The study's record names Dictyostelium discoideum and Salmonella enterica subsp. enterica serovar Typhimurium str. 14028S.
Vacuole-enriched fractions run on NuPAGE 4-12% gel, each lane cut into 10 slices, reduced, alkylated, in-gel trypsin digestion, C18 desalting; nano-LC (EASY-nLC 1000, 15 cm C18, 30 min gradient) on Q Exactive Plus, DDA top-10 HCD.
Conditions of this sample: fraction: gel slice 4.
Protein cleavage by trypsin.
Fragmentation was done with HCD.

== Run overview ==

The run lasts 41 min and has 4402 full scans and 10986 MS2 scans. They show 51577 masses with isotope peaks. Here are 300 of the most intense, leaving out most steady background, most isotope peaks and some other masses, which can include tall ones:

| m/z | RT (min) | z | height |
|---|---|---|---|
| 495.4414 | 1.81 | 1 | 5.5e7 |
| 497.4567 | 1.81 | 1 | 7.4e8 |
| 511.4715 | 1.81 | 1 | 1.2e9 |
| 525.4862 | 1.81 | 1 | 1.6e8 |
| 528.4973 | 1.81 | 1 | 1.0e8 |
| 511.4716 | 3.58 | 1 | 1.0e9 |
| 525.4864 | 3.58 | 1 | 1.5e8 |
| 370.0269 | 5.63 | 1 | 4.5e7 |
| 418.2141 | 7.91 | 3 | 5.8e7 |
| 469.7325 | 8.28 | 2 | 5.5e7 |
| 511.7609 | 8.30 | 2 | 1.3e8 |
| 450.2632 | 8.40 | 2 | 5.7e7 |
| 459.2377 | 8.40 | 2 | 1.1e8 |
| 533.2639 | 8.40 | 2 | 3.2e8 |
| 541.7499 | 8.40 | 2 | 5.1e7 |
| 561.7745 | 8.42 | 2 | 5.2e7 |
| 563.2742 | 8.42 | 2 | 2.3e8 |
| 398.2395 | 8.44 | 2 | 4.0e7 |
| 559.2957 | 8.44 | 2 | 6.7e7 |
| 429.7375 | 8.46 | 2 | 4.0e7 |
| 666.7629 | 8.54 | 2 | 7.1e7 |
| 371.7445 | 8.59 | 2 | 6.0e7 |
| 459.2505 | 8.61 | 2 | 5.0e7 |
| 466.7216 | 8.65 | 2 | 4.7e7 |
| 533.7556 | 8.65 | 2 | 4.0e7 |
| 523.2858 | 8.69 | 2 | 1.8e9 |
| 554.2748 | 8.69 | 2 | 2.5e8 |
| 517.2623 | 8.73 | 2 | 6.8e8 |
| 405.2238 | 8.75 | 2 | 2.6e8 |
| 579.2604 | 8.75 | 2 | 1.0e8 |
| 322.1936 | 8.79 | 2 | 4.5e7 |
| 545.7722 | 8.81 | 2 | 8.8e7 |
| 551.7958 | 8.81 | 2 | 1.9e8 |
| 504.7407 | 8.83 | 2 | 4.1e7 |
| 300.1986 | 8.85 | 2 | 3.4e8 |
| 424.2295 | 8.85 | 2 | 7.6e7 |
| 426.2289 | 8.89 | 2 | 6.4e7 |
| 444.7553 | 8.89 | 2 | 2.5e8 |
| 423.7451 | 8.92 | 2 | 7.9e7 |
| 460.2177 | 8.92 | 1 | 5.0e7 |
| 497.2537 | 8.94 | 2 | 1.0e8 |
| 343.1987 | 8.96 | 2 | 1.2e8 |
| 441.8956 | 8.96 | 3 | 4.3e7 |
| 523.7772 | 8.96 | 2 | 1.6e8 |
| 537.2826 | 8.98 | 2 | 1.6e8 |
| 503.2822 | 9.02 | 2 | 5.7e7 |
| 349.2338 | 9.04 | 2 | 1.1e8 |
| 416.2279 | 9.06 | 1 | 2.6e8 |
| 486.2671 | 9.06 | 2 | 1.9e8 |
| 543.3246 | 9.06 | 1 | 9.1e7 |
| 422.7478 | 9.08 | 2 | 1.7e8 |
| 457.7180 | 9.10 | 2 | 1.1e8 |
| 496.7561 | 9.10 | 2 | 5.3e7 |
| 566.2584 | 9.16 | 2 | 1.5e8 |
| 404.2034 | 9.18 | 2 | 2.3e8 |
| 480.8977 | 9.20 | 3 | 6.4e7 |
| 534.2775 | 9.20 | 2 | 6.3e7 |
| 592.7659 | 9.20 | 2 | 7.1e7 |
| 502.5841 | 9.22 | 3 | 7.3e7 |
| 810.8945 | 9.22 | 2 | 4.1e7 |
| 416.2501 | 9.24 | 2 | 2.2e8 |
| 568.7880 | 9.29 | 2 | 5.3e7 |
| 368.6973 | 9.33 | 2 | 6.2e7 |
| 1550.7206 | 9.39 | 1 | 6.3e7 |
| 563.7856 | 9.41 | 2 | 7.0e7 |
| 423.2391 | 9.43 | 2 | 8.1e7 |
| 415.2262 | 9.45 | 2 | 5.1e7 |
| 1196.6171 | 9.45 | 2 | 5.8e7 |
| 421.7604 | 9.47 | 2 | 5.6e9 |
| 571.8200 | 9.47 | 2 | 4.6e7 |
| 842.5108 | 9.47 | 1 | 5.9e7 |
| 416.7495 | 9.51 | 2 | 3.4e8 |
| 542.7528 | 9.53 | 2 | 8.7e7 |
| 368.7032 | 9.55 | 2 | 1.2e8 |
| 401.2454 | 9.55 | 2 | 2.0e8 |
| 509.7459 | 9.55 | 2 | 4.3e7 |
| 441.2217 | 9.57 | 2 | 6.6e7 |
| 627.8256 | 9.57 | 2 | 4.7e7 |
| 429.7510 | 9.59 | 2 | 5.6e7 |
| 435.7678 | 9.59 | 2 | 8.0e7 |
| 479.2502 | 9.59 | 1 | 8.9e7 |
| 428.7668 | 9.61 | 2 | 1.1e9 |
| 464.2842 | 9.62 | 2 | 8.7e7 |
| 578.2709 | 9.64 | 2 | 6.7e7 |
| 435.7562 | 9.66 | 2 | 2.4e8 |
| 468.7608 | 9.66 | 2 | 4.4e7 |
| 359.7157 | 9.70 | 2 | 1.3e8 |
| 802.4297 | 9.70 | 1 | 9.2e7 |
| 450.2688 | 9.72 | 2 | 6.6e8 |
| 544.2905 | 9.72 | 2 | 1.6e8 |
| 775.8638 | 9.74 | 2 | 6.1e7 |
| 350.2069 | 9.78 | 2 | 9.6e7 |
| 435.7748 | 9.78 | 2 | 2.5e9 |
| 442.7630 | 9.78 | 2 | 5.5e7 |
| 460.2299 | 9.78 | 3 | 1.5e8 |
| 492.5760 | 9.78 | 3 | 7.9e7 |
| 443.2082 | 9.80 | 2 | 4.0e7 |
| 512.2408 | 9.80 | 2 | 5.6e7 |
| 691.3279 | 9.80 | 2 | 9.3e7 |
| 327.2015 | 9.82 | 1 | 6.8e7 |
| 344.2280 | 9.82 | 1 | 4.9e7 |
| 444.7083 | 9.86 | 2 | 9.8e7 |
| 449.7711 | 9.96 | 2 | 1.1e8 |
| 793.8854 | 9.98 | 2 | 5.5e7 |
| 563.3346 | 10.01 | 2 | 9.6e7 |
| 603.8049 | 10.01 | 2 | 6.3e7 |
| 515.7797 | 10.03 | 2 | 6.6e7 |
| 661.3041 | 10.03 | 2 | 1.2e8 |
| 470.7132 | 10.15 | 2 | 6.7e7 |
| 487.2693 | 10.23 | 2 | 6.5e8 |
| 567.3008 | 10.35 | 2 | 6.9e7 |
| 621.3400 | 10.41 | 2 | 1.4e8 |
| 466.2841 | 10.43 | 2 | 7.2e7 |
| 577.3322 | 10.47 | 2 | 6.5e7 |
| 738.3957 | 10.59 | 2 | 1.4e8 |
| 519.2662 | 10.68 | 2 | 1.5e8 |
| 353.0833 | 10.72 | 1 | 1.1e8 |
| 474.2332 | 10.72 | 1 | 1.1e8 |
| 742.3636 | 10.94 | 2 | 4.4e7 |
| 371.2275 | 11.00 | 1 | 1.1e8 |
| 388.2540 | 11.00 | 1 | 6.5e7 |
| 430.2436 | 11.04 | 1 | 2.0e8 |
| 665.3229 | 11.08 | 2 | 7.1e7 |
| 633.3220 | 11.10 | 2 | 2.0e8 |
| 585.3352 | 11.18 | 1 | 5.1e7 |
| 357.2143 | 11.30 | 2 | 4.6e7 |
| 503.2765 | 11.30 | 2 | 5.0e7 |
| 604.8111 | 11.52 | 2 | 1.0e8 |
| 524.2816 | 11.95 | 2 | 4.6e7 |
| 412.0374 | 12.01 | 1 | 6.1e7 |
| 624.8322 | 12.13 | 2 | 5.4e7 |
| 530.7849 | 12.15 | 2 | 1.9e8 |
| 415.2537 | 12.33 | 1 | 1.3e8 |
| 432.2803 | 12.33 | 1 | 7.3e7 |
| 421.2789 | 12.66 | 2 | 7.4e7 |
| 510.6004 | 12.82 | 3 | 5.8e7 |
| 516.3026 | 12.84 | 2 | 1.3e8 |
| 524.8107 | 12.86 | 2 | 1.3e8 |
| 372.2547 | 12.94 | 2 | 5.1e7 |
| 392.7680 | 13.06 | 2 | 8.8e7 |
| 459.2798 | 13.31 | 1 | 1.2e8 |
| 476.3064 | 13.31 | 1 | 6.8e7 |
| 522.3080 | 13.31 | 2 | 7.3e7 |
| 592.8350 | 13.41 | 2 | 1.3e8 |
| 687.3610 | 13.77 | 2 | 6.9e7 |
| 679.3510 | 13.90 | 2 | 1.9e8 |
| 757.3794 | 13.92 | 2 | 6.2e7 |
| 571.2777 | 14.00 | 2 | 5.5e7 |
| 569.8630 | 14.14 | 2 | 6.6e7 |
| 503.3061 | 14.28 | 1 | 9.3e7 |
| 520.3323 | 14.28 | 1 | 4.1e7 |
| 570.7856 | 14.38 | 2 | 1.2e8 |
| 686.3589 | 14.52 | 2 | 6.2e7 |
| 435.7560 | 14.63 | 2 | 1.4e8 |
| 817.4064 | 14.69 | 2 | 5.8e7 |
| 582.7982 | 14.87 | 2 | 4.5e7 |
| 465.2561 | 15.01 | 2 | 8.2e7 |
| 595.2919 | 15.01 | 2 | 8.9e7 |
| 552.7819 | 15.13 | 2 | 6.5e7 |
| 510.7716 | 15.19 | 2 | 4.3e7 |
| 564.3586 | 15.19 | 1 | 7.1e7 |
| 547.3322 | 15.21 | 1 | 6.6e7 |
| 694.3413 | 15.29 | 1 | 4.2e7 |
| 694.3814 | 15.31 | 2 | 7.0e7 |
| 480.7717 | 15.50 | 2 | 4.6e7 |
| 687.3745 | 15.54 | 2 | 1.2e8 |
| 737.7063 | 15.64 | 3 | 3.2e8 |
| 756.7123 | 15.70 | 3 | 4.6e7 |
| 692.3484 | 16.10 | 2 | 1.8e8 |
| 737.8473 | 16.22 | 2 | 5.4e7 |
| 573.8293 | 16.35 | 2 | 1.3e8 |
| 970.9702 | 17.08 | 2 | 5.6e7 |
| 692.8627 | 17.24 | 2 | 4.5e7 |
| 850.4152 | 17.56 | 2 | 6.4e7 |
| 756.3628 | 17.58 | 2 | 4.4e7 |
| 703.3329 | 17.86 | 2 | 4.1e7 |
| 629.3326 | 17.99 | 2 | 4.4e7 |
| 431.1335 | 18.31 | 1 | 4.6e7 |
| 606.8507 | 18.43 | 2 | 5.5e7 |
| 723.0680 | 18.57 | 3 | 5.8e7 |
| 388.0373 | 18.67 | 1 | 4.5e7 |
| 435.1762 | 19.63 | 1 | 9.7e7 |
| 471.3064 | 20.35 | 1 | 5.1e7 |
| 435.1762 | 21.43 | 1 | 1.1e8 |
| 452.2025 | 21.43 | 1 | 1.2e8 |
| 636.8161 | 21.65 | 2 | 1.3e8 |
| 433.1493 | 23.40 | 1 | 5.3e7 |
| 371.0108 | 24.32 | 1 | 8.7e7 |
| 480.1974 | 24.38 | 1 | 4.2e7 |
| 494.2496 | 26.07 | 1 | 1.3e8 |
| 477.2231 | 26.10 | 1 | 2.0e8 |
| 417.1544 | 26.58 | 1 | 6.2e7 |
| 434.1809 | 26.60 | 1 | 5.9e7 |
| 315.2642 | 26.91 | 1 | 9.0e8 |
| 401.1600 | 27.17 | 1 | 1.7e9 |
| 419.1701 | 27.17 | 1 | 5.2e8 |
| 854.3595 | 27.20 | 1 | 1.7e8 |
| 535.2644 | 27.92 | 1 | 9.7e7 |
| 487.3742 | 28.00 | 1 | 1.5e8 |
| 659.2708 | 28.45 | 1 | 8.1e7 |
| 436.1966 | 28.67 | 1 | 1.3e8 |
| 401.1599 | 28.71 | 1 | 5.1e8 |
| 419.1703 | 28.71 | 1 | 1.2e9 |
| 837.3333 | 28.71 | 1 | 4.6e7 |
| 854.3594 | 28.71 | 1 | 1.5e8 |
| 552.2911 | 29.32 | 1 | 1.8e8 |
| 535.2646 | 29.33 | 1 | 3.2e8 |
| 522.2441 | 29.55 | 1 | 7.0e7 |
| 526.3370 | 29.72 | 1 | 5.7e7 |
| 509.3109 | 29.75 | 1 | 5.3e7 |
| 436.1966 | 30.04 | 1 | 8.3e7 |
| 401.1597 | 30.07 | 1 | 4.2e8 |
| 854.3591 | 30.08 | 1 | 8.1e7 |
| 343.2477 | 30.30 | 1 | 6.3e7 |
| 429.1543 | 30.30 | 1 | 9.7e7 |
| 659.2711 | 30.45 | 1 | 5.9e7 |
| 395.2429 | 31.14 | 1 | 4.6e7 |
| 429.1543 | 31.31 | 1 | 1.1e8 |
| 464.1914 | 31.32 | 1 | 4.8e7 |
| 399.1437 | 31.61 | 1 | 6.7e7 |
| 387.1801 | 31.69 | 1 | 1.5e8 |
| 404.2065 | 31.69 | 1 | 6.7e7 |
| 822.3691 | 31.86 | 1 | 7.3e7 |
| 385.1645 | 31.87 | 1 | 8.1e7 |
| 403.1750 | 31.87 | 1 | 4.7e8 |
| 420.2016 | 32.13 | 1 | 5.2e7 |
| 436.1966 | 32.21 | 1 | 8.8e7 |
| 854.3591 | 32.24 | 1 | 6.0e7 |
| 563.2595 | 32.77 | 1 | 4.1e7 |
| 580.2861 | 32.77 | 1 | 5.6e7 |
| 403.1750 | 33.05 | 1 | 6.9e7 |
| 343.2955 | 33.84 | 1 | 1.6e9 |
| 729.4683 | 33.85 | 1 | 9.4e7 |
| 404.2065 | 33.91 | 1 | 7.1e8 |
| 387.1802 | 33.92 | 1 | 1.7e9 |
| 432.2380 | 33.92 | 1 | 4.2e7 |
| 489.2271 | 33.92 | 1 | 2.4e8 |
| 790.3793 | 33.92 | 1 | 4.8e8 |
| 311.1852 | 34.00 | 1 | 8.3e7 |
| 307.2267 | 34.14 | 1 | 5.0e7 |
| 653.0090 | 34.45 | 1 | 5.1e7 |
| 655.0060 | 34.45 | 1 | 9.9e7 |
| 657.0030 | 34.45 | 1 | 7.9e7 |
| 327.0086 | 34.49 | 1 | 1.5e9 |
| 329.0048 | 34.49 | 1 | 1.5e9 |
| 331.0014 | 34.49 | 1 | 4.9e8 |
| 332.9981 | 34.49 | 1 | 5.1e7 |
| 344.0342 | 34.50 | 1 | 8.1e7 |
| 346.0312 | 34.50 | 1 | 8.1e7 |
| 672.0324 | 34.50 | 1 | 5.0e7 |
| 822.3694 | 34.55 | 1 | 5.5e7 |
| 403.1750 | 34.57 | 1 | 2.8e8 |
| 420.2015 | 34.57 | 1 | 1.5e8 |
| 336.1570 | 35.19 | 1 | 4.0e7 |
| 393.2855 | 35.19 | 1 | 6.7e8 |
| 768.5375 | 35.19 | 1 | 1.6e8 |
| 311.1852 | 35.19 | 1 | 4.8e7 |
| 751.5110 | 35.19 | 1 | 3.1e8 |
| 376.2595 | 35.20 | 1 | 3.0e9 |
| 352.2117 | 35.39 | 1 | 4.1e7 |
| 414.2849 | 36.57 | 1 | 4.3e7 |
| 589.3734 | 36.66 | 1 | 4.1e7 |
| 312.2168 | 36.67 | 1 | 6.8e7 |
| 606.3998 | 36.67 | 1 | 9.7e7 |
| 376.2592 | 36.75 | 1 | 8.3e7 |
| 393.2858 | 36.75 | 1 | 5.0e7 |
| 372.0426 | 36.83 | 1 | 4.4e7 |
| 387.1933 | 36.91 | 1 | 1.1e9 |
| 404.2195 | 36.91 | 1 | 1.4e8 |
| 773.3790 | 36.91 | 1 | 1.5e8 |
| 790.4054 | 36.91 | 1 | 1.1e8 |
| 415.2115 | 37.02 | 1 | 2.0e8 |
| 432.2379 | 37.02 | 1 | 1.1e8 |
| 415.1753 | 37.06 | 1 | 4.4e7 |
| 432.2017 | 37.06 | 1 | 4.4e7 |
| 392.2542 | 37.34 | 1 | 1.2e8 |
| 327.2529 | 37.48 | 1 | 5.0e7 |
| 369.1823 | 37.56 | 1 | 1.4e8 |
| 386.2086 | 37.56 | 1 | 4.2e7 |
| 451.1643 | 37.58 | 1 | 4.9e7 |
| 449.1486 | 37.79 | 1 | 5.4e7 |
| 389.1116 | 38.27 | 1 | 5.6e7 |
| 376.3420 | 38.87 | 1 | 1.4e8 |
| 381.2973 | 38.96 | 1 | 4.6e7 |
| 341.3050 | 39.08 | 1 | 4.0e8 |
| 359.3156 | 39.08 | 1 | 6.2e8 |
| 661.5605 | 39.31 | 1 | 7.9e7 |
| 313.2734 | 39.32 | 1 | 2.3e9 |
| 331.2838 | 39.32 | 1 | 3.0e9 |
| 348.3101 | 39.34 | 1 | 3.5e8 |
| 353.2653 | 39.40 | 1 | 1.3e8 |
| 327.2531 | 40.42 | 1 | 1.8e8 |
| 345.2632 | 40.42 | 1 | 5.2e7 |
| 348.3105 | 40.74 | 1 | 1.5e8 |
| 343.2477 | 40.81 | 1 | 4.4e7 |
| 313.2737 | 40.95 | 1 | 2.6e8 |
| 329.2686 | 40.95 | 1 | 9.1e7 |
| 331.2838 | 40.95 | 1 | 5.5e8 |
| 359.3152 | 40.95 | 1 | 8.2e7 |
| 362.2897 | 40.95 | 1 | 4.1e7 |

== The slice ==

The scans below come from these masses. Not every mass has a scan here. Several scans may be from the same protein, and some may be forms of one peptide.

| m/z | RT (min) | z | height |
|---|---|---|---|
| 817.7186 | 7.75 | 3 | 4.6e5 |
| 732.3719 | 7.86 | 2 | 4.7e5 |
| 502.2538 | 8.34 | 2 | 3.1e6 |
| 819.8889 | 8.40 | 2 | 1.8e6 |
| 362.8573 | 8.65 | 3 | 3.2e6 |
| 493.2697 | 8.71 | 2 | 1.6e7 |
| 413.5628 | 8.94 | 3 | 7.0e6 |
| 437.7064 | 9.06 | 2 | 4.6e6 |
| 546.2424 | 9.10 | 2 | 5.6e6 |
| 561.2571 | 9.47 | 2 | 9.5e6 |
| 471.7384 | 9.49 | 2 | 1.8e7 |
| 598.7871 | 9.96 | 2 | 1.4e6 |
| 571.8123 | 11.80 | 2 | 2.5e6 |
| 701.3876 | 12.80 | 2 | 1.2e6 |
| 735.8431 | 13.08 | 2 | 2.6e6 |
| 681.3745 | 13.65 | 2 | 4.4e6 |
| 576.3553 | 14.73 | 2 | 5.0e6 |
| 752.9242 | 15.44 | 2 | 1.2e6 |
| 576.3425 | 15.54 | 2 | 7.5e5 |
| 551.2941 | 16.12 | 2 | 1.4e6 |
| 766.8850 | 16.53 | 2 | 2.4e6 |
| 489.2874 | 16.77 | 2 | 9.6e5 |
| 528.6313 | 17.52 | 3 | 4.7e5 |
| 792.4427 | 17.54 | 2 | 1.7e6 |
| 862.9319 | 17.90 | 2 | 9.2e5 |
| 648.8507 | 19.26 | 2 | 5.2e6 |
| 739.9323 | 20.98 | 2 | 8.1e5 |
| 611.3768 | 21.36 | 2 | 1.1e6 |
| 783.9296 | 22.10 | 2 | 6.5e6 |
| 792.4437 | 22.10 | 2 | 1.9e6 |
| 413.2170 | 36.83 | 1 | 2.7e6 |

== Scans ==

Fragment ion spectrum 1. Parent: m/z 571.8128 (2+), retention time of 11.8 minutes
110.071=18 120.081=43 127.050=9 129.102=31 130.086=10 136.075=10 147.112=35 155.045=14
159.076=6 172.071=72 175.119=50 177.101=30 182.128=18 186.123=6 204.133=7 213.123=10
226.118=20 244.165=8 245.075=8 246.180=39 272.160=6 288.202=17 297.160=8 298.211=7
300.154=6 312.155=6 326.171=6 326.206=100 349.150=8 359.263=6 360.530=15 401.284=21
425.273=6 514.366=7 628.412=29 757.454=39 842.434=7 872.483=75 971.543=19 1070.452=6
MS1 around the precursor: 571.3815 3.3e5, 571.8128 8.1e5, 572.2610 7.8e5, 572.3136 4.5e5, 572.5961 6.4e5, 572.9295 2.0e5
Likeliest peptide: GNVDENIILR (confidence 0.99)
From: Guanine nucleotide-binding protein-like 3 homolog (gnl3, Q54KS4)
Annotated peaks:
  175.119 y1+
  288.202 y2+
  401.284 y3+
  514.366 y4+
  628.412 y5+
  757.454 y6+
  872.483 y7+
  971.543 y8+
  172.071 b2+
  155.045 b2-NH3+
  245.075 internal DE

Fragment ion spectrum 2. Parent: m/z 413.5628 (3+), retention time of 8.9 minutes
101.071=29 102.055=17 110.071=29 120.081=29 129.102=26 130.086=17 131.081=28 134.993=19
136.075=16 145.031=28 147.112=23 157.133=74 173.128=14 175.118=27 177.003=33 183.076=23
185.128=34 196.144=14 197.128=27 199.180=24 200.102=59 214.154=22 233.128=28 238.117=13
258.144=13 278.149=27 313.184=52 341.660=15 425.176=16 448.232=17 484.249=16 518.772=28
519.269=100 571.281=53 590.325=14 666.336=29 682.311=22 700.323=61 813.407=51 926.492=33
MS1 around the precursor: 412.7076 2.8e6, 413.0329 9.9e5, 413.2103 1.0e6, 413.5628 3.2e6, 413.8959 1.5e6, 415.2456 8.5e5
Likeliest peptide: LAQLLESAHEK (confidence 0.99)
From: Transketolase (tkt-1, Q556J0)
Annotated peaks:
  147.112 y1+
  484.249 y4+
  571.281 y5+
  700.323 y6+
  813.407 y7+
  926.492 y8+
  185.128 b2+
  313.184 b3+
  129.102 y1-H2O+
  130.086 y1-NH3+
  258.144 y2-H2O+
  682.311 y6-H2O+
  341.660 y6-H2O++
  518.772 y9-H2O++
  519.269 y9-NH3++
  157.133 a2+
  200.102 internal AQ
  425.176 internal ESAH
  101.071 immonium Q
  102.055 immonium E
  110.071 immonium H

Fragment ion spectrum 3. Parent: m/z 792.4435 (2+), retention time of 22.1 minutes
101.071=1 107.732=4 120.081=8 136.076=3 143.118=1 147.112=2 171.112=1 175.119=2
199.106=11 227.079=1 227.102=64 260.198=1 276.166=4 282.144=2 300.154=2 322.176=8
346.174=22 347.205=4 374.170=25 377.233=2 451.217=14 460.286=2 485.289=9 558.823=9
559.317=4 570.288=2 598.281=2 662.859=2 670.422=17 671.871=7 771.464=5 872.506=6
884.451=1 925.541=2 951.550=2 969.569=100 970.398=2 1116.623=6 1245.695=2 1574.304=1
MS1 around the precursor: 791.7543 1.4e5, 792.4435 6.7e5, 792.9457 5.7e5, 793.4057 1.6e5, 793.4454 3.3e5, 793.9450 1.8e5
Likeliest peptide: QIPEFPTTPIIATR (confidence 0.99)
From: Transketolase (tkt-1, Q556J0)
Annotated peaks:
  175.119 y1+
  276.166 y2+
  347.205 y3+
  460.286 y4+
  670.422 y6+
  771.464 y7+
  872.506 y8+
  969.569 y9+
  485.289 y9++
  1116.623 y10+
  558.823 y10++
  1245.695 y11+
  671.871 y12++
  377.233 y7-H2O++
  951.550 y9-H2O+
  662.859 y12-H2O++
  322.176 b3-NH3+
  451.217 b4-NH3+
  598.281 b5-NH3+
  101.071 a1+
  171.112 internal PT-CO
  199.106 internal PT
  227.102 internal PE
  282.144 internal PTT-H2O
  300.154 internal PTT
  346.174 internal FPT
  374.170 internal PEF
  120.081 immonium F

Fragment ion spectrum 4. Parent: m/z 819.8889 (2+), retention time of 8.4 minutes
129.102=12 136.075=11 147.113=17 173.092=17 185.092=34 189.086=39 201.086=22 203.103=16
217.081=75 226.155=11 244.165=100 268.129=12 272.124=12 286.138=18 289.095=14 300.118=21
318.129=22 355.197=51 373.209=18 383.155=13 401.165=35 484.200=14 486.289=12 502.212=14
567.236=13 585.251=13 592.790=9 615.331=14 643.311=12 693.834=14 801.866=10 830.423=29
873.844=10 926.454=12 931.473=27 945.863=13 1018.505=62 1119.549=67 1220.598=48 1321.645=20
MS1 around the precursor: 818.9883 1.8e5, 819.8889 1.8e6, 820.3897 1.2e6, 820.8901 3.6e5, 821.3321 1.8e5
Likeliest peptide: SETTTTSTSQEIEPK (confidence 0.99)
From: Poly [ADP-ribose] polymerase (adprt1A, Q54XI2)
Annotated peaks:
  147.113 y1+
  244.165 y2+
  373.209 y3+
  486.289 y4+
  615.331 y5+
  830.423 y7+
  931.473 y8+
  1018.505 y9+
  1119.549 y10+
  1220.598 y11+
  1321.645 y12+
  217.081 b2+
  318.129 b3+
  129.102 y1-H2O+
  226.155 y2-H2O+
  355.197 y3-H2O+
  300.118 b3-H2O+
  401.165 b4-H2O+
  502.212 b5-H2O+
  189.086 a2+
  185.092 internal TT-H2O
  203.103 internal TT

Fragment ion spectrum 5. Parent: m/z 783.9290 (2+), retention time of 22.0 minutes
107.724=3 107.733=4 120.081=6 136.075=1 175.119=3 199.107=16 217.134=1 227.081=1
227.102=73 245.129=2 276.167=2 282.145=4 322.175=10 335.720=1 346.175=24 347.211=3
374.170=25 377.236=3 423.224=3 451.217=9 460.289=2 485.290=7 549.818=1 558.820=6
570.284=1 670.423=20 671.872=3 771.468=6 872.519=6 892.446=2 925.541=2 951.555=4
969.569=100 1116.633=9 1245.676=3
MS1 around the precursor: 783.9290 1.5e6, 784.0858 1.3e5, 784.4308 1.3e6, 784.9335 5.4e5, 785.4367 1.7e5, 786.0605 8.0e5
Relative to scan 3, the neutral mass is about 17.03 Da lighter. Shared peaks include that scan's y7+, y8+, y9+, y9++, y10+, y10++, y11+ and y12++.
Likeliest peptide: [Gln->pyro-Glu]-QIPEFPTTPIIATR (confidence 0.99)
From: Transketolase (tkt-1, Q556J0)
Annotated peaks:
  175.119 y1+
  276.167 y2+
  460.289 y4+
  670.423 y6+
  771.468 y7+
  872.519 y8+
  969.569 y9+
  485.290 y9++
  1116.633 y10+
  558.820 y10++
  1245.676 y11+
  671.872 y12++
  322.175 b3+
  451.217 b4+
  377.236 y7-H2O++
  951.555 y9-H2O+
  549.818 y10-H2O++
  423.224 a4+
  199.107 internal PT
  217.134 internal FP-CO
  227.102 internal PE
  245.129 internal FP
  346.175 internal FPT
  374.170 internal PEF
  120.081 immonium F

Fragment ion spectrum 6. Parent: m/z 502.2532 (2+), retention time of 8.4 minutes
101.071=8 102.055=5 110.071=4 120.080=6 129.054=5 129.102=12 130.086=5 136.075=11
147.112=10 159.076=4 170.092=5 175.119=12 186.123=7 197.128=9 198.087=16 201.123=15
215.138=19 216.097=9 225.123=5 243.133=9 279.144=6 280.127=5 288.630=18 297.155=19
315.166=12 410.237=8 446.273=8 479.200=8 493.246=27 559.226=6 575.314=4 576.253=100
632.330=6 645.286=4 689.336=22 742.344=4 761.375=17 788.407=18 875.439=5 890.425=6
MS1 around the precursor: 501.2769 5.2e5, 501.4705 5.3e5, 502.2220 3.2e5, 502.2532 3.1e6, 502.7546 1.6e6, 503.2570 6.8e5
Likeliest peptide: QSVLPSGC[Carbamidomethyl]R (confidence 0.99)
From: Transketolase (tkt-1, Q556J0)
Annotated peaks:
  175.119 y1+
  479.200 y4+
  576.253 y5+
  288.630 y5++
  689.336 y6+
  788.407 y7+
  875.439 y8+
  216.097 b2+
  315.166 b3+
  559.226 y5-NH3+
  198.087 b2-H2O+
  297.155 b3-H2O+
  410.237 b4-H2O+
  101.071 a1+
  493.246 parent-H2O++

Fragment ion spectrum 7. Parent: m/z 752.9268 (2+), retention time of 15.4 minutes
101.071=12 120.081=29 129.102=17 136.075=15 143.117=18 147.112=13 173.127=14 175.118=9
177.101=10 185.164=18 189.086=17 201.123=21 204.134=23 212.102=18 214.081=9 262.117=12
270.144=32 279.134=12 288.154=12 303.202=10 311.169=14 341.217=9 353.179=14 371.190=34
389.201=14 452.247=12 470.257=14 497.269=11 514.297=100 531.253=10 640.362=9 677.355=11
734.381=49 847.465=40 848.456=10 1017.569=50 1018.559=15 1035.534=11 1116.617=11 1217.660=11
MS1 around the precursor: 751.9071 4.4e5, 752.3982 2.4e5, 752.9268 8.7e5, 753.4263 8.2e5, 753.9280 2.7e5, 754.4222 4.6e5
Likeliest peptide: TSVTVGIIGYPNVGK (confidence 0.90)
From: Guanine nucleotide-binding protein-like 3 homolog (gnl3, Q54KS4)
Annotated peaks:
  147.112 y1+
  204.134 y2+
  303.202 y3+
  514.297 y5+
  677.355 y6+
  734.381 y7+
  847.465 y8+
  1017.569 y10+
  189.086 b2+
  288.154 b3+
  389.201 b4+
  129.102 y1-H2O+
  497.269 y5-NH3+
  270.144 b3-H2O+
  371.190 b4-H2O+
  470.257 b5-H2O+
  640.362 b7-H2O+
  173.127 internal VT-CO
  201.123 internal VT
  212.102 internal PN
  311.169 internal PNV
  341.217 internal GIIG
  136.075 immonium Y

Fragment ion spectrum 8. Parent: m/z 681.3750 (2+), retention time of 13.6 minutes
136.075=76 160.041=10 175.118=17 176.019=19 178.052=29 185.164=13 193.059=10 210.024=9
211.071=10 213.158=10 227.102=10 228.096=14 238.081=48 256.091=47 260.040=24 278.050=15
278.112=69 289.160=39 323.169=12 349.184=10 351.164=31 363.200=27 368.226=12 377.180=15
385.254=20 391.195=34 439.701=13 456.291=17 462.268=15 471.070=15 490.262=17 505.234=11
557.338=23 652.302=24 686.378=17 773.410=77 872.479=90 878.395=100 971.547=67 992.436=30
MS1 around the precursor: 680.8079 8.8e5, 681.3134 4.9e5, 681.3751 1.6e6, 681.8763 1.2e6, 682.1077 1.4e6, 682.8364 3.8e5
Likeliest peptide: GGYIVVSETAPLR (confidence 0.99)
From: Transketolase (tkt-1, Q556J0)
Annotated peaks:
  175.118 y1+
  385.254 y3+
  456.291 y4+
  557.338 y5+
  686.378 y6+
  773.410 y7+
  872.479 y8+
  971.547 y9+
  278.112 b3+
  391.195 b4+
  490.262 b5+
  368.226 y3-NH3+
  363.200 a4+
  462.268 a5+
  185.164 internal IV-CO
  213.158 internal IV
  136.075 immonium Y

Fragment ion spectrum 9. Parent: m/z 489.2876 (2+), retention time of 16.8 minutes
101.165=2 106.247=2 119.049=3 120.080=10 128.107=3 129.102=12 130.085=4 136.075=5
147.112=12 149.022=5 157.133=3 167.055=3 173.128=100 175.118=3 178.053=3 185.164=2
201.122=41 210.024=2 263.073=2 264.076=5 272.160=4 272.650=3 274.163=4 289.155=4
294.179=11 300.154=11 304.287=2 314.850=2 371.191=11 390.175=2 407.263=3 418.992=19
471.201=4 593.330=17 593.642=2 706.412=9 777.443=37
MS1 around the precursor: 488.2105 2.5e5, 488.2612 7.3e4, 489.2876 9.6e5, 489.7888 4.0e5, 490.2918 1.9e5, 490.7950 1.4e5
Likeliest peptide: SLALGEIFK (confidence 0.99)
From: eIF-2-alpha kinase activator GCN1 (gcn1, Q54WR2)
Annotated peaks:
  147.112 y1+
  294.179 y2+
  407.263 y3+
  593.330 y5+
  706.412 y6+
  777.443 y7+
  201.122 b2+
  272.160 b3+
  129.102 y1-H2O+
  130.085 y1-NH3+
  173.128 a2+
  300.154 internal LGE
  371.191 internal ALGE
  120.080 immonium F

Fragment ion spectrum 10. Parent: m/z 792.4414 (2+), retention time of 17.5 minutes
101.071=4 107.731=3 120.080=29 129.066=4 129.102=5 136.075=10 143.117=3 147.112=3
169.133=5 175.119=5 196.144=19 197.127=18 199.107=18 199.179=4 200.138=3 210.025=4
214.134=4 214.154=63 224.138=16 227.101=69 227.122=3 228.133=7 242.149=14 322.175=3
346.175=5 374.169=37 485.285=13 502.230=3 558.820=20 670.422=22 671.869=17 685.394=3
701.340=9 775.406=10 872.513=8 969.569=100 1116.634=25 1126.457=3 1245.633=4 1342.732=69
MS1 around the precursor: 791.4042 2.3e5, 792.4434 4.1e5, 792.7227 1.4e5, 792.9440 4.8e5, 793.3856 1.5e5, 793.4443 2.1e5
Same precursor as scan 3, but 5 min earlier. Recurring here: scan 3's y1+, y6+, y8+, y9+, y9++, y10+, y10++ and y12++.
Likeliest peptide: QIPEFPTTPIIATR (confidence 0.90)
From: Transketolase (tkt-1, Q556J0)
Annotated peaks:
  175.119 y1+
  670.422 y6+
  872.513 y8+
  969.569 y9+
  485.285 y9++
  1116.634 y10+
  558.820 y10++
  1342.732 y12+
  671.869 y12++
  242.149 b2+
  224.138 b2-H2O+
  322.175 b3-NH3+
  101.071 a1+
  214.154 a2+
  199.107 internal PT
  227.101 internal PE
  346.175 internal FPT
  374.169 internal PEF
  120.080 immonium F

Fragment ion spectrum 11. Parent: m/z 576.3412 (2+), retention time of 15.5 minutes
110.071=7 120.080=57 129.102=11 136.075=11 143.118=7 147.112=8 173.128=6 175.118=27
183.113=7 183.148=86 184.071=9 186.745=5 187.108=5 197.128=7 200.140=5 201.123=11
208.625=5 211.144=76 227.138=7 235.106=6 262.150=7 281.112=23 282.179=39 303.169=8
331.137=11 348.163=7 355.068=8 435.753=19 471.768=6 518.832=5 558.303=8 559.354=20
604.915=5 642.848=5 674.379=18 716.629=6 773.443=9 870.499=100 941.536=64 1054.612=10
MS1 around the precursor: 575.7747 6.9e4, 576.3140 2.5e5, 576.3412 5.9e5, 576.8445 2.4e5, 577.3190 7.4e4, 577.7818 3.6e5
Likeliest peptide: PIAPVDAILSR (confidence 0.99)
From: Guanine nucleotide-binding protein-like 3 homolog (gnl3, Q54KS4)
Annotated peaks:
  175.118 y1+
  262.150 y2+
  559.354 y5+
  674.379 y6+
  773.443 y7+
  870.499 y8+
  435.753 y8++
  941.536 y9+
  1054.612 y10+
  211.144 b2+
  282.179 b3+
  183.148 a2+
  173.128 internal LS-CO
  183.113 internal LS-H2O
  197.128 internal PV
  201.123 internal LS

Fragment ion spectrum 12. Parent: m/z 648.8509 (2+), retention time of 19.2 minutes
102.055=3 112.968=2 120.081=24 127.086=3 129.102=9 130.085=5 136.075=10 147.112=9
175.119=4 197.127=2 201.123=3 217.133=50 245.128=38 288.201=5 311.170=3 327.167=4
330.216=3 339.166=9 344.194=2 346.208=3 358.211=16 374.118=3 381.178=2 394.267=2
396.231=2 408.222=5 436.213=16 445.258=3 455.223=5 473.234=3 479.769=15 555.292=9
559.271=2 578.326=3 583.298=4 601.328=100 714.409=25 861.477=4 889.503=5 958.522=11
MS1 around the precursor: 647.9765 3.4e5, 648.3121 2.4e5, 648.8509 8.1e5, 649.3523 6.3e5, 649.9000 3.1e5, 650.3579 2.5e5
Likeliest peptide: [Gln->pyro-Glu]-QNLPFLPGTAQK (confidence 0.99)
From: Transketolase (tkt-1, Q556J0)
Annotated peaks:
  147.112 y1+
  346.208 y3+
  601.328 y6+
  714.409 y7+
  861.477 y8+
  958.522 y9+
  479.769 y9++
  339.166 b3+
  436.213 b4+
  129.102 y1-H2O+
  130.085 y1-NH3+
  311.170 a3+
  408.222 a4+
  217.133 internal PF-CO
  245.128 internal PF
  327.167 internal PGTA
  358.211 internal LPF
  455.223 internal PGTAQ
  120.081 immonium F

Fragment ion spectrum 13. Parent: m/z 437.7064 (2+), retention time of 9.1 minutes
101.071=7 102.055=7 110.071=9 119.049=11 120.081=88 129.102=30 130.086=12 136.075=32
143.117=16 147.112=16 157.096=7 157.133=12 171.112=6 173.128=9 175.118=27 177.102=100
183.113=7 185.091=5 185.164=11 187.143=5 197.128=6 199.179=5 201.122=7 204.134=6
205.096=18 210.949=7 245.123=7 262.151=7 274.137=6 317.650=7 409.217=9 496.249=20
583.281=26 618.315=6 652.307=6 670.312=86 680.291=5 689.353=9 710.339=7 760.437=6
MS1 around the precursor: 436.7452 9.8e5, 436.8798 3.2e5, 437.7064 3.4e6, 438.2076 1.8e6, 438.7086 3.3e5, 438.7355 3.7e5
Likeliest peptide: GFSSSFSR (confidence 0.99)
From: Poly [ADP-ribose] polymerase (adprt1B, Q54X55)
Annotated peaks:
  175.118 y1+
  262.151 y2+
  409.217 y3+
  496.249 y4+
  583.281 y5+
  670.312 y6+
  205.096 b2+
  245.123 y2-NH3+
  652.307 y6-H2O+
  177.102 a2+
  120.081 immonium F

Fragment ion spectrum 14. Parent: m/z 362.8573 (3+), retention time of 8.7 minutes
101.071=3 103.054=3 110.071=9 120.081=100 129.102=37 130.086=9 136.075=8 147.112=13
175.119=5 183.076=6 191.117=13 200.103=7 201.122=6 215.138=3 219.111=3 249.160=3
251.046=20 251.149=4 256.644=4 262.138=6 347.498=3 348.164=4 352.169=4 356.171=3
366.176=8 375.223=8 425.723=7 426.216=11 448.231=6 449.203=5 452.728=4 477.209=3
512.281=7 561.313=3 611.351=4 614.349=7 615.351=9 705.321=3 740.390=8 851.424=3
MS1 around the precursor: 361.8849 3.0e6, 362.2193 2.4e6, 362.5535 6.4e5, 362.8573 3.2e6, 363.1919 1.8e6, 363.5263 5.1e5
Likeliest peptide: FAQEVHLDK (confidence 0.99)
From: Guanine nucleotide-binding protein-like 3 homolog (gnl3, Q54KS4)
Annotated peaks:
  147.112 y1+
  262.138 y2+
  375.223 y3+
  512.281 y4+
  256.644 y4++
  611.351 y5+
  740.390 y6+
  219.111 b2+
  129.102 y1-H2O+
  130.086 y1-NH3+
  851.424 y7-NH3+
  425.723 y7-H2O++
  426.216 y7-NH3++
  191.117 a2+
  200.103 internal AQ
  251.149 internal HL
  348.164 internal EVH-H2O
  366.176 internal EVH
  101.071 immonium Q
  110.071 immonium H
  120.081 immonium F

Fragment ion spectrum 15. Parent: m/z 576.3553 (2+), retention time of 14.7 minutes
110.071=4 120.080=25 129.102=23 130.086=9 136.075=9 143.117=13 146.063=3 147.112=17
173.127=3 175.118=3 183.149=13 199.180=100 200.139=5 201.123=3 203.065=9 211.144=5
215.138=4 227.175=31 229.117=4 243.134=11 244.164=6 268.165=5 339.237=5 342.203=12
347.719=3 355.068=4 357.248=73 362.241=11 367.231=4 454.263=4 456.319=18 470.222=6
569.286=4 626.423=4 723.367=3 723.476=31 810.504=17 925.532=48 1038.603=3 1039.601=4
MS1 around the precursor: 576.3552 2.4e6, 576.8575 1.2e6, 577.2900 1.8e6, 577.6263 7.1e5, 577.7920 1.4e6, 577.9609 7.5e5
Likeliest peptide: LLDSPGIVPIK (confidence 0.99)
From: Guanine nucleotide-binding protein-like 3 homolog (gnl3, Q54KS4)
Annotated peaks:
  147.112 y1+
  357.248 y3+
  456.319 y4+
  626.423 y6+
  723.476 y7+
  362.241 y7++
  810.504 y8+
  925.532 y9+
  227.175 b2+
  342.203 b3+
  129.102 y1-H2O+
  130.086 y1-NH3+
  339.237 y3-H2O+
  454.263 y9-H2O++
  199.180 a2+
  183.149 internal PI-CO
  201.123 internal LD-CO
  203.065 internal DS
  211.144 internal PI
  229.117 internal LD
  268.165 internal PGI
  367.231 internal PGIV

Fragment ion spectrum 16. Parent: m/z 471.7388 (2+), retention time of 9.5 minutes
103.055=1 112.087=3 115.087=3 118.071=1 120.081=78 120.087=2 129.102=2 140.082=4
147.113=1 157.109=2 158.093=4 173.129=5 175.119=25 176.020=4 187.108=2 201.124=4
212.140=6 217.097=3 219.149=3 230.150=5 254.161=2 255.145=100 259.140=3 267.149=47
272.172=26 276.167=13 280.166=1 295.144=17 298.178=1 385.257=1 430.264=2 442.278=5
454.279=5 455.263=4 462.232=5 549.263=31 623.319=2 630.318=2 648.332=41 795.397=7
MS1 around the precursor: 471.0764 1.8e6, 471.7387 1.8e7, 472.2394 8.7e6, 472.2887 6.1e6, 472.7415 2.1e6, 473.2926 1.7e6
Likeliest peptide: FFVSGETR (confidence 0.99)
From: Transketolase (tkt-1, Q556J0)
Annotated peaks:
  175.119 y1+
  276.167 y2+
  462.232 y4+
  549.263 y5+
  648.332 y6+
  795.397 y7+
  295.144 b2+
  157.109 y1-H2O+
  158.093 y1-NH3+
  259.140 y2-NH3+
  630.318 y6-H2O+
  267.149 a2+
  187.108 internal VS
  112.087 immonium R-NH3
  120.081 immonium F

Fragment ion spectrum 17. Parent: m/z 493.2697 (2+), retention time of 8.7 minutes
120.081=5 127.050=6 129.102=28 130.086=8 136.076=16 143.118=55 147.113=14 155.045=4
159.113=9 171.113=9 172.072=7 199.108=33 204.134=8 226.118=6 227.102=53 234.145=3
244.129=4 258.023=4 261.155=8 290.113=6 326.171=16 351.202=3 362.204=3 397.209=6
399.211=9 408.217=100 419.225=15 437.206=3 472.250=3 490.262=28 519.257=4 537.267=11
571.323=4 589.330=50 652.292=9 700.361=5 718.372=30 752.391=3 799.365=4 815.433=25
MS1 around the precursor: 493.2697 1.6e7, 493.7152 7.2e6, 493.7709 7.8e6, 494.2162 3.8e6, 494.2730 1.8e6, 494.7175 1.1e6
Likeliest peptide: GIPEVAGTNK (confidence 0.99)
From: Transketolase (tkt-1, Q556J0)
Annotated peaks:
  147.113 y1+
  261.155 y2+
  362.204 y3+
  419.225 y4+
  490.262 y5+
  589.330 y6+
  718.372 y7+
  408.217 y8++
  171.113 b2+
  397.209 b4+
  129.102 y1-H2O+
  130.086 y1-NH3+
  244.129 y2-NH3+
  472.250 y5-H2O+
  571.323 y6-H2O+
  700.361 y7-H2O+
  399.211 y8-H2O++
  143.118 a2+
  199.108 internal PE-CO
  227.102 internal PE
  326.171 internal PEV

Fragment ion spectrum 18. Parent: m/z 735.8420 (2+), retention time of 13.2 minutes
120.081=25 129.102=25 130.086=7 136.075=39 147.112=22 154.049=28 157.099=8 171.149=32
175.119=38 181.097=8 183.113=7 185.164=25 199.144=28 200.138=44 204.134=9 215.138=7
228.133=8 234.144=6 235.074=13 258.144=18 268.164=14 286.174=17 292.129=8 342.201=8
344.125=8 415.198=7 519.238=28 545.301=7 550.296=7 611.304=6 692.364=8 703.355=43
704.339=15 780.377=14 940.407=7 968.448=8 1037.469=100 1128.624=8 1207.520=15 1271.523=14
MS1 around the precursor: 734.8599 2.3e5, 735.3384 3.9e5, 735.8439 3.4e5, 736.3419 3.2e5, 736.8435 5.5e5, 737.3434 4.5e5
Likeliest peptide: VVSM[Oxidation]PC[Carbamidomethyl]TELFDR with an M+1 precursor (confidence 0.99)
From: Transketolase (tkt-1, Q556J0)
Annotated peaks:
  175.119 y1+
  550.296 y4+
  780.377 y6+
  940.407 y7+
  1037.469 y8+
  519.238 y8++
  1271.523 y10+
  199.144 b2+
  286.174 b3+
  268.164 b3-H2O+
  415.198 b4-H2O+
  171.149 a2+
  235.074 internal SM[Oxidation]
  120.081 immonium F

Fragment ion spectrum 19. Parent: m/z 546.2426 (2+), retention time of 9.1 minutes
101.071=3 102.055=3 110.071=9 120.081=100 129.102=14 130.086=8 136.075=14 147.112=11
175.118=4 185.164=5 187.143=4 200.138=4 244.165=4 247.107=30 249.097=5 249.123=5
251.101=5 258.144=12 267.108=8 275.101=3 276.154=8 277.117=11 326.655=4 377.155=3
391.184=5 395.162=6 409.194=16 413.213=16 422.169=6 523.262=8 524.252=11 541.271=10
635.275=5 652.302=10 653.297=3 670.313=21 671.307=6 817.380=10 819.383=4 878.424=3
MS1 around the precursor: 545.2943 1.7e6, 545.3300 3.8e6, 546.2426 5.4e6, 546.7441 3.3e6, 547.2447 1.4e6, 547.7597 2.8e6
Likeliest peptide: [Gln->pyro-Glu]-QYFEQHEK (confidence 0.99)
From: Transketolase (tkt-1, Q556J0)
Annotated peaks:
  147.112 y1+
  276.154 y2+
  413.213 y3+
  541.271 y4+
  670.313 y5+
  817.380 y6+
  409.194 y6++
  275.101 b2+
  422.169 b3+
  129.102 y1-H2O+
  130.086 y1-NH3+
  258.144 y2-H2O+
  523.262 y4-H2O+
  652.302 y5-H2O+
  326.655 y5-H2O++
  247.107 a2+
  249.097 internal HE-H2O
  249.123 internal FE-CO
  267.108 internal HE
  277.117 internal FE
  377.155 internal EQH-H2O
  395.162 internal EQH
  101.071 immonium Q
  102.055 immonium E
  110.071 immonium H
  120.081 immonium F
  136.075 immonium Y

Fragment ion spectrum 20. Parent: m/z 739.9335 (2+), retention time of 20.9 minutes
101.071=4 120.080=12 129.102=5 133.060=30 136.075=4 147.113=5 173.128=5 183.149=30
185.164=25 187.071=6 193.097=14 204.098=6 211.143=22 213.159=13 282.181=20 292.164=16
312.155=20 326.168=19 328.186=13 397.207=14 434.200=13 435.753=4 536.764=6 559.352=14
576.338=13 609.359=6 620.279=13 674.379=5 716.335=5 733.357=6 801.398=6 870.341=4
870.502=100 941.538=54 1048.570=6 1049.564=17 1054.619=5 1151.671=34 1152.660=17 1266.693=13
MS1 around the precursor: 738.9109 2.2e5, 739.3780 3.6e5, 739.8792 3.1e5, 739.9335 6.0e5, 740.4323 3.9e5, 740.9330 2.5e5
Compared with scan 11, this peptide measures about 327.18 Da heavier. Recurring here: scan 11's y5+, y6+, y8+, y8++, y9+ and y10+. Shifted by that mass: scan 11's b3+ to 609.359 (b6+ here).
Likeliest peptide: VLDPIAPVDAILSR (confidence 0.99)
From: Guanine nucleotide-binding protein-like 3 homolog (gnl3, Q54KS4)
Annotated peaks:
  559.352 y5+
  674.379 y6+
  870.502 y8+
  435.753 y8++
  941.538 y9+
  1054.619 y10+
  1151.671 y11+
  576.338 y11++
  1266.693 y12+
  213.159 b2+
  328.186 b3+
  609.359 b6+
  185.164 a2+
  183.149 internal PI-CO
  187.071 internal DA
  211.143 internal PI
  282.181 internal PIA
  312.155 internal PVD
  326.168 internal LDP
  397.207 internal DPIA

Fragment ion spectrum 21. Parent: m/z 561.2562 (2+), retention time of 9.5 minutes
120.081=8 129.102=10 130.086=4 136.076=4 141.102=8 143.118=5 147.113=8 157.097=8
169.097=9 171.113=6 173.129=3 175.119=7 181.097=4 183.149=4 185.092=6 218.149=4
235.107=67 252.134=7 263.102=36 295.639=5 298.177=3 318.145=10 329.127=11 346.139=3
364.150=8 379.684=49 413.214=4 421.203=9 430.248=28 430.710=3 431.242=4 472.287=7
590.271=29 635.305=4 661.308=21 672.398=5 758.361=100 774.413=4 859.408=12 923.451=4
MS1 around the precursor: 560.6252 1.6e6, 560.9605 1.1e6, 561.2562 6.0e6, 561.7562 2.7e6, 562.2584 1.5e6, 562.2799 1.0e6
Likeliest peptide: DFTPAC[Carbamidomethyl]PTGR (confidence 0.99)
From: Transketolase (tkt-1, Q556J0)
Annotated peaks:
  175.119 y1+
  590.271 y5+
  295.639 y5++
  661.308 y6+
  758.361 y7+
  379.684 y7++
  859.408 y8+
  263.102 b2+
  364.150 b3+
  413.214 y4-NH3+
  421.203 y8-H2O++
  346.139 b3-H2O+
  235.107 a2+
  141.102 internal PA-CO
  169.097 internal PA
  329.127 internal PAC[Carbamidomethyl]
  120.081 immonium F

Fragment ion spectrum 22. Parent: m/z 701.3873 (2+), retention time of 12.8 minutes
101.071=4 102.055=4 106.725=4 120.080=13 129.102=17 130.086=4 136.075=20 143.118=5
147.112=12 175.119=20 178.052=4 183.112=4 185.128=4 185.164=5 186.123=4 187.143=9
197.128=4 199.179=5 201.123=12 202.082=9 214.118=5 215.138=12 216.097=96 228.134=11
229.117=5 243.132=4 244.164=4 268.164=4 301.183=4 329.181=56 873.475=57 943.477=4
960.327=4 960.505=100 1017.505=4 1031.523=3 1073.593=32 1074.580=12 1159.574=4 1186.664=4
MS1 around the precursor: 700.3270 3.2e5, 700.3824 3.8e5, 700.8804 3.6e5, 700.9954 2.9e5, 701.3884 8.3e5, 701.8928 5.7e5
Likeliest peptide: TNLISPSQSVLSR (confidence 0.90)
From: eIF-2-alpha kinase activator GCN1 (gcn1, Q54WR2)
Annotated peaks:
  175.119 y1+
  873.475 y8+
  960.505 y9+
  1073.593 y10+
  1186.664 y11+
  216.097 b2+
  329.181 b3+
  943.477 y9-NH3+
  301.183 a3+
  183.112 internal IS-H2O
  201.123 internal IS
  228.134 internal NL
  101.071 immonium Q

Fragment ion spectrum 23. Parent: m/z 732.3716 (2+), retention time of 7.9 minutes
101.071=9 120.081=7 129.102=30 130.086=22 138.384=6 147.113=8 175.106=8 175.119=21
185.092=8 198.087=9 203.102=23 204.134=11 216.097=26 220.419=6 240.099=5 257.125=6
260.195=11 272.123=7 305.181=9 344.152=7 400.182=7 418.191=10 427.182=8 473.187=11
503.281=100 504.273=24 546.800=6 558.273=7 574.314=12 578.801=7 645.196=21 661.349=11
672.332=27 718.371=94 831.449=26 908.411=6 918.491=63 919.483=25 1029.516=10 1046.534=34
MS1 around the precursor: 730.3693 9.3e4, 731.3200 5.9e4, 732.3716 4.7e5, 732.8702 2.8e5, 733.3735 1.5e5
Likeliest peptide: TTSQQSLGSAPTTGK (confidence 0.99)
From: RING zinc finger-containing protein (DDB_G0269614, Q55DL5)
Annotated peaks:
  147.113 y1+
  204.134 y2+
  305.181 y3+
  503.281 y5+
  574.314 y6+
  661.349 y7+
  718.371 y8+
  831.449 y9+
  918.491 y10+
  1046.534 y11+
  203.102 b2+
  418.191 b4+
  129.102 y1-H2O+
  130.086 y1-NH3+
  1029.516 y11-NH3+
  578.801 y12-H2O++
  185.092 b2-H2O+
  272.123 b3-H2O+
  400.182 b4-H2O+
  175.106 a2+
  198.087 internal SQ-H2O
  216.097 internal SQ
  257.125 internal QQ
  101.071 immonium Q

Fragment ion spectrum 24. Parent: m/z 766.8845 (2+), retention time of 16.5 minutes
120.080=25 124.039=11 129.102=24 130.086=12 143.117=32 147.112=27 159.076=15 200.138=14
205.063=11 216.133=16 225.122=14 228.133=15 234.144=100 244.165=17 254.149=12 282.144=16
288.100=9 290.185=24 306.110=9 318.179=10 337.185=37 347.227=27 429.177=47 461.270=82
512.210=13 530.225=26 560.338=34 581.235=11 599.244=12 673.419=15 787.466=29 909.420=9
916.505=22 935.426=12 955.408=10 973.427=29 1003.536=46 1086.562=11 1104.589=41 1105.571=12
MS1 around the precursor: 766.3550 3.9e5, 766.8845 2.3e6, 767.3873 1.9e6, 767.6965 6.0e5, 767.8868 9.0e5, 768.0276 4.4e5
Likeliest peptide: [Gln->pyro-Glu]-QLGM[Oxidation]TSENLVNISK (confidence 0.99)
From: Transketolase (tkt-1, Q556J0)
Annotated peaks:
  147.112 y1+
  234.144 y2+
  347.227 y3+
  461.270 y4+
  560.338 y5+
  673.419 y6+
  787.466 y7+
  916.505 y8+
  1003.536 y9+
  1104.589 y10+
  225.122 b2+
  282.144 b3+
  429.177 b4+
  530.225 b5+
  973.427 b9+
  129.102 y1-H2O+
  130.086 y1-NH3+
  216.133 y2-H2O+
  512.210 b5-H2O+
  599.244 b6-H2O+
  955.408 b9-H2O+
  254.149 a3+
  200.138 internal NL-CO
  205.063 internal GM[Oxidation]
  228.133 internal NL
  288.100 internal GM[Oxidation]T-H2O
  306.110 internal GM[Oxidation]T

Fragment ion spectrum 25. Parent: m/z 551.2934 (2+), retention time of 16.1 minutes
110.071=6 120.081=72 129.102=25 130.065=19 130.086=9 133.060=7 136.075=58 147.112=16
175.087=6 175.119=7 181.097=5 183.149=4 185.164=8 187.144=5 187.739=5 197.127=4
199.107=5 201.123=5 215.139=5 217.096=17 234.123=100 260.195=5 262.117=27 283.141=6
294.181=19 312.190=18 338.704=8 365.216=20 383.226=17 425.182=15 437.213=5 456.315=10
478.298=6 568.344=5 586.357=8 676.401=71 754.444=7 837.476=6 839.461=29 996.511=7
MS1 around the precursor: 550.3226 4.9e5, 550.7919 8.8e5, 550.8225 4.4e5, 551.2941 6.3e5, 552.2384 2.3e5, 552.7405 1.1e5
Likeliest peptide: NFYPTLAFK with an M+1 precursor (confidence 0.99)
From: Guanine nucleotide-binding protein-like 3 homolog (gnl3, Q54KS4)
Annotated peaks:
  147.112 y1+
  294.181 y2+
  365.216 y3+
  478.298 y4+
  676.401 y6+
  338.704 y6++
  839.461 y7+
  262.117 b2+
  425.182 b3+
  129.102 y1-H2O+
  130.086 y1-NH3+
  234.123 a2+
  181.097 internal PT-H2O
  187.144 internal TL-CO
  197.127 internal TL-H2O
  199.107 internal PT
  215.139 internal TL
  312.190 internal PTL
  383.226 internal PTLA
  120.081 immonium F
  136.075 immonium Y

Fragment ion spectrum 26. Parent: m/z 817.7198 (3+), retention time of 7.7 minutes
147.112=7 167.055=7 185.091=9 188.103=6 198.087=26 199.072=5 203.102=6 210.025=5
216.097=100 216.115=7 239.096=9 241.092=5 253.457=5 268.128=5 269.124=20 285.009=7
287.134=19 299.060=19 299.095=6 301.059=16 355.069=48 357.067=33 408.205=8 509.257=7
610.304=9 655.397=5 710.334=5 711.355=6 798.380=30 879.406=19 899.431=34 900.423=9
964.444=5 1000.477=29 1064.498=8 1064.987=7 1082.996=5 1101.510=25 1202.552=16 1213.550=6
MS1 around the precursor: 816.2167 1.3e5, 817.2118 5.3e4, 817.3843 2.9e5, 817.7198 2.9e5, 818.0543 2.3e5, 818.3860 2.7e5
Likeliest peptide: NTAPTTGNSTTTTTTTTSTTTSSSK with an M+1 precursor (confidence 0.98)
From: Probable serine/threonine-protein kinase mkcC (mkcC, Q54JQ1)
Annotated peaks:
  147.112 y1+
  408.205 y4+
  509.257 y5+
  610.304 y6+
  711.355 y7+
  798.380 y8+
  899.431 y9+
  1000.477 y10+
  1101.510 y11+
  1202.552 y12+
  216.097 b2+
  287.134 b3+
  198.087 b2-H2O+
  199.072 b2-NH3+
  269.124 b3-H2O+
  188.103 a2+
  185.091 internal TT-H2O
  203.102 internal TT

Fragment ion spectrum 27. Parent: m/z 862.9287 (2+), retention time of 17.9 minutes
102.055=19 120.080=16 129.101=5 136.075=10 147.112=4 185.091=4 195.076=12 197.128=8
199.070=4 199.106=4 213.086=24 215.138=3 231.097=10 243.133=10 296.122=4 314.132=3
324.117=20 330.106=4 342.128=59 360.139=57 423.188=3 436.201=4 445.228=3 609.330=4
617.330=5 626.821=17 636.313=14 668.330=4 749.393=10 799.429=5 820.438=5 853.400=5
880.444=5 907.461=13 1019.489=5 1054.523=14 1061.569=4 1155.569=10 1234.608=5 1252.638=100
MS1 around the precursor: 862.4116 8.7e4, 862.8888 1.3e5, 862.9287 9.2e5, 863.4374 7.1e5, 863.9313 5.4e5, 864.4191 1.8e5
Likeliest peptide: ETEIPTFSALSISDSK (confidence 0.99)
From: Poly [ADP-ribose] polymerase (adprt1B, Q54X55)
Annotated peaks:
  147.112 y1+
  436.201 y4+
  636.313 y6+
  749.393 y7+
  820.438 y8+
  907.461 y9+
  1054.523 y10+
  1155.569 y11+
  1252.638 y12+
  626.821 y12++
  231.097 b2+
  360.139 b3+
  129.101 y1-H2O+
  445.228 y9-H2O++
  1234.608 y12-H2O+
  213.086 b2-H2O+
  342.128 b3-H2O+
  102.055 a1+
  199.106 internal PT
  215.138 internal EI-CO
  243.133 internal EI
  617.330 internal PTFSAL
  120.080 immonium F

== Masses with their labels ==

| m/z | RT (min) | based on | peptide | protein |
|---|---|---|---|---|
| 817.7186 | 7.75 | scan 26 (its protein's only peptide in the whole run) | NTAPTTGNSTTTTTTTTSTTTSSSK with an M+1 precursor | mkcC (rests on one peptide) |
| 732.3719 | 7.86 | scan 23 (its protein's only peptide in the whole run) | TTSQQSLGSAPTTGK | RING zinc finger-containing protein (Q55DL5) (rests on one peptide) |
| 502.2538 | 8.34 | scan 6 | QSVLPSGC[Carbamidomethyl]R | tkt-1 |
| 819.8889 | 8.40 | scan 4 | SETTTTSTSQEIEPK | adprt1A |
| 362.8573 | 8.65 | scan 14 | FAQEVHLDK | gnl3 |
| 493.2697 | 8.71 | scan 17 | GIPEVAGTNK | tkt-1 |
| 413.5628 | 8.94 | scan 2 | LAQLLESAHEK | tkt-1 |
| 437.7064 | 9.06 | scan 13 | GFSSSFSR | adprt1B |
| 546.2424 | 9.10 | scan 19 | [Gln->pyro-Glu]-QYFEQHEK | tkt-1 |
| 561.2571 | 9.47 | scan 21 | DFTPAC[Carbamidomethyl]PTGR | tkt-1 |
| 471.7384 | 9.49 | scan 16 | FFVSGETR | tkt-1 |
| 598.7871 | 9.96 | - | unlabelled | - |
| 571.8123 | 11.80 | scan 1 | GNVDENIILR | gnl3 |
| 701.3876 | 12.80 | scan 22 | TNLISPSQSVLSR | gcn1 |
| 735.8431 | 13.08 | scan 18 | VVSM[Oxidation]PC[Carbamidomethyl]TELFDR with an M+1 precursor | tkt-1 |
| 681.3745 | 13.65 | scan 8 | GGYIVVSETAPLR | tkt-1 |
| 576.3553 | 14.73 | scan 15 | LLDSPGIVPIK | gnl3 |
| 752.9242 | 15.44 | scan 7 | TSVTVGIIGYPNVGK | gnl3 |
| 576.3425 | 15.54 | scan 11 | PIAPVDAILSR | gnl3 |
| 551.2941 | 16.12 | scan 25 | NFYPTLAFK with an M+1 precursor | gnl3 |
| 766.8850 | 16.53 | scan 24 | [Gln->pyro-Glu]-QLGM[Oxidation]TSENLVNISK | tkt-1 |
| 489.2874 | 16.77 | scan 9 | SLALGEIFK | gcn1 |
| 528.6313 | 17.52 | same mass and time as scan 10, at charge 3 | QIPEFPTTPIIATR | tkt-1 |
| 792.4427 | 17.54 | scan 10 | QIPEFPTTPIIATR | tkt-1 |
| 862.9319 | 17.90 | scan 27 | ETEIPTFSALSISDSK | adprt1B |
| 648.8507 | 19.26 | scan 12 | [Gln->pyro-Glu]-QNLPFLPGTAQK | tkt-1 |
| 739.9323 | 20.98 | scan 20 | VLDPIAPVDAILSR | gnl3 |
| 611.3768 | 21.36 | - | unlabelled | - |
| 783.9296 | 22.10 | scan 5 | [Gln->pyro-Glu]-QIPEFPTTPIIATR | tkt-1 |
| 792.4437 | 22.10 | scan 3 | QIPEFPTTPIIATR | tkt-1 |
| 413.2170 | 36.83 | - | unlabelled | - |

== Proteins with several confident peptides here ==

- Scans 1, 7, 11, 14, 15, 20 and 25: 7 peptides of Guanine nucleotide-binding protein-like 3 homolog (gnl3, Q54KS4). These scans cover residues 202-210, 262-276, 300-308, 312-332 and 340-353 of its 615 residues.
- Scans 2, 3, 5, 6, 8, 10, 12, 16, 17, 18, 19, 21 and 24: 11 peptides of Transketolase (tkt-1, Q556J0). These scans cover residues 256-265, 289-304, 327-337, 346-359, 396-405, 523-534, 542-554, 580-591, 598-606 and 647-660 of its 661 residues.
- Scans 9 and 22: 2 peptides of eIF-2-alpha kinase activator GCN1 (gcn1, Q54WR2). These scans cover residues 2472-2484 and 2488-2496 of its 2667 residues.
- Scans 13 and 27: 2 peptides of Poly [ADP-ribose] polymerase (adprt1B, Q54X55). These scans cover residues 181-188 and 241-256 of its 804 residues.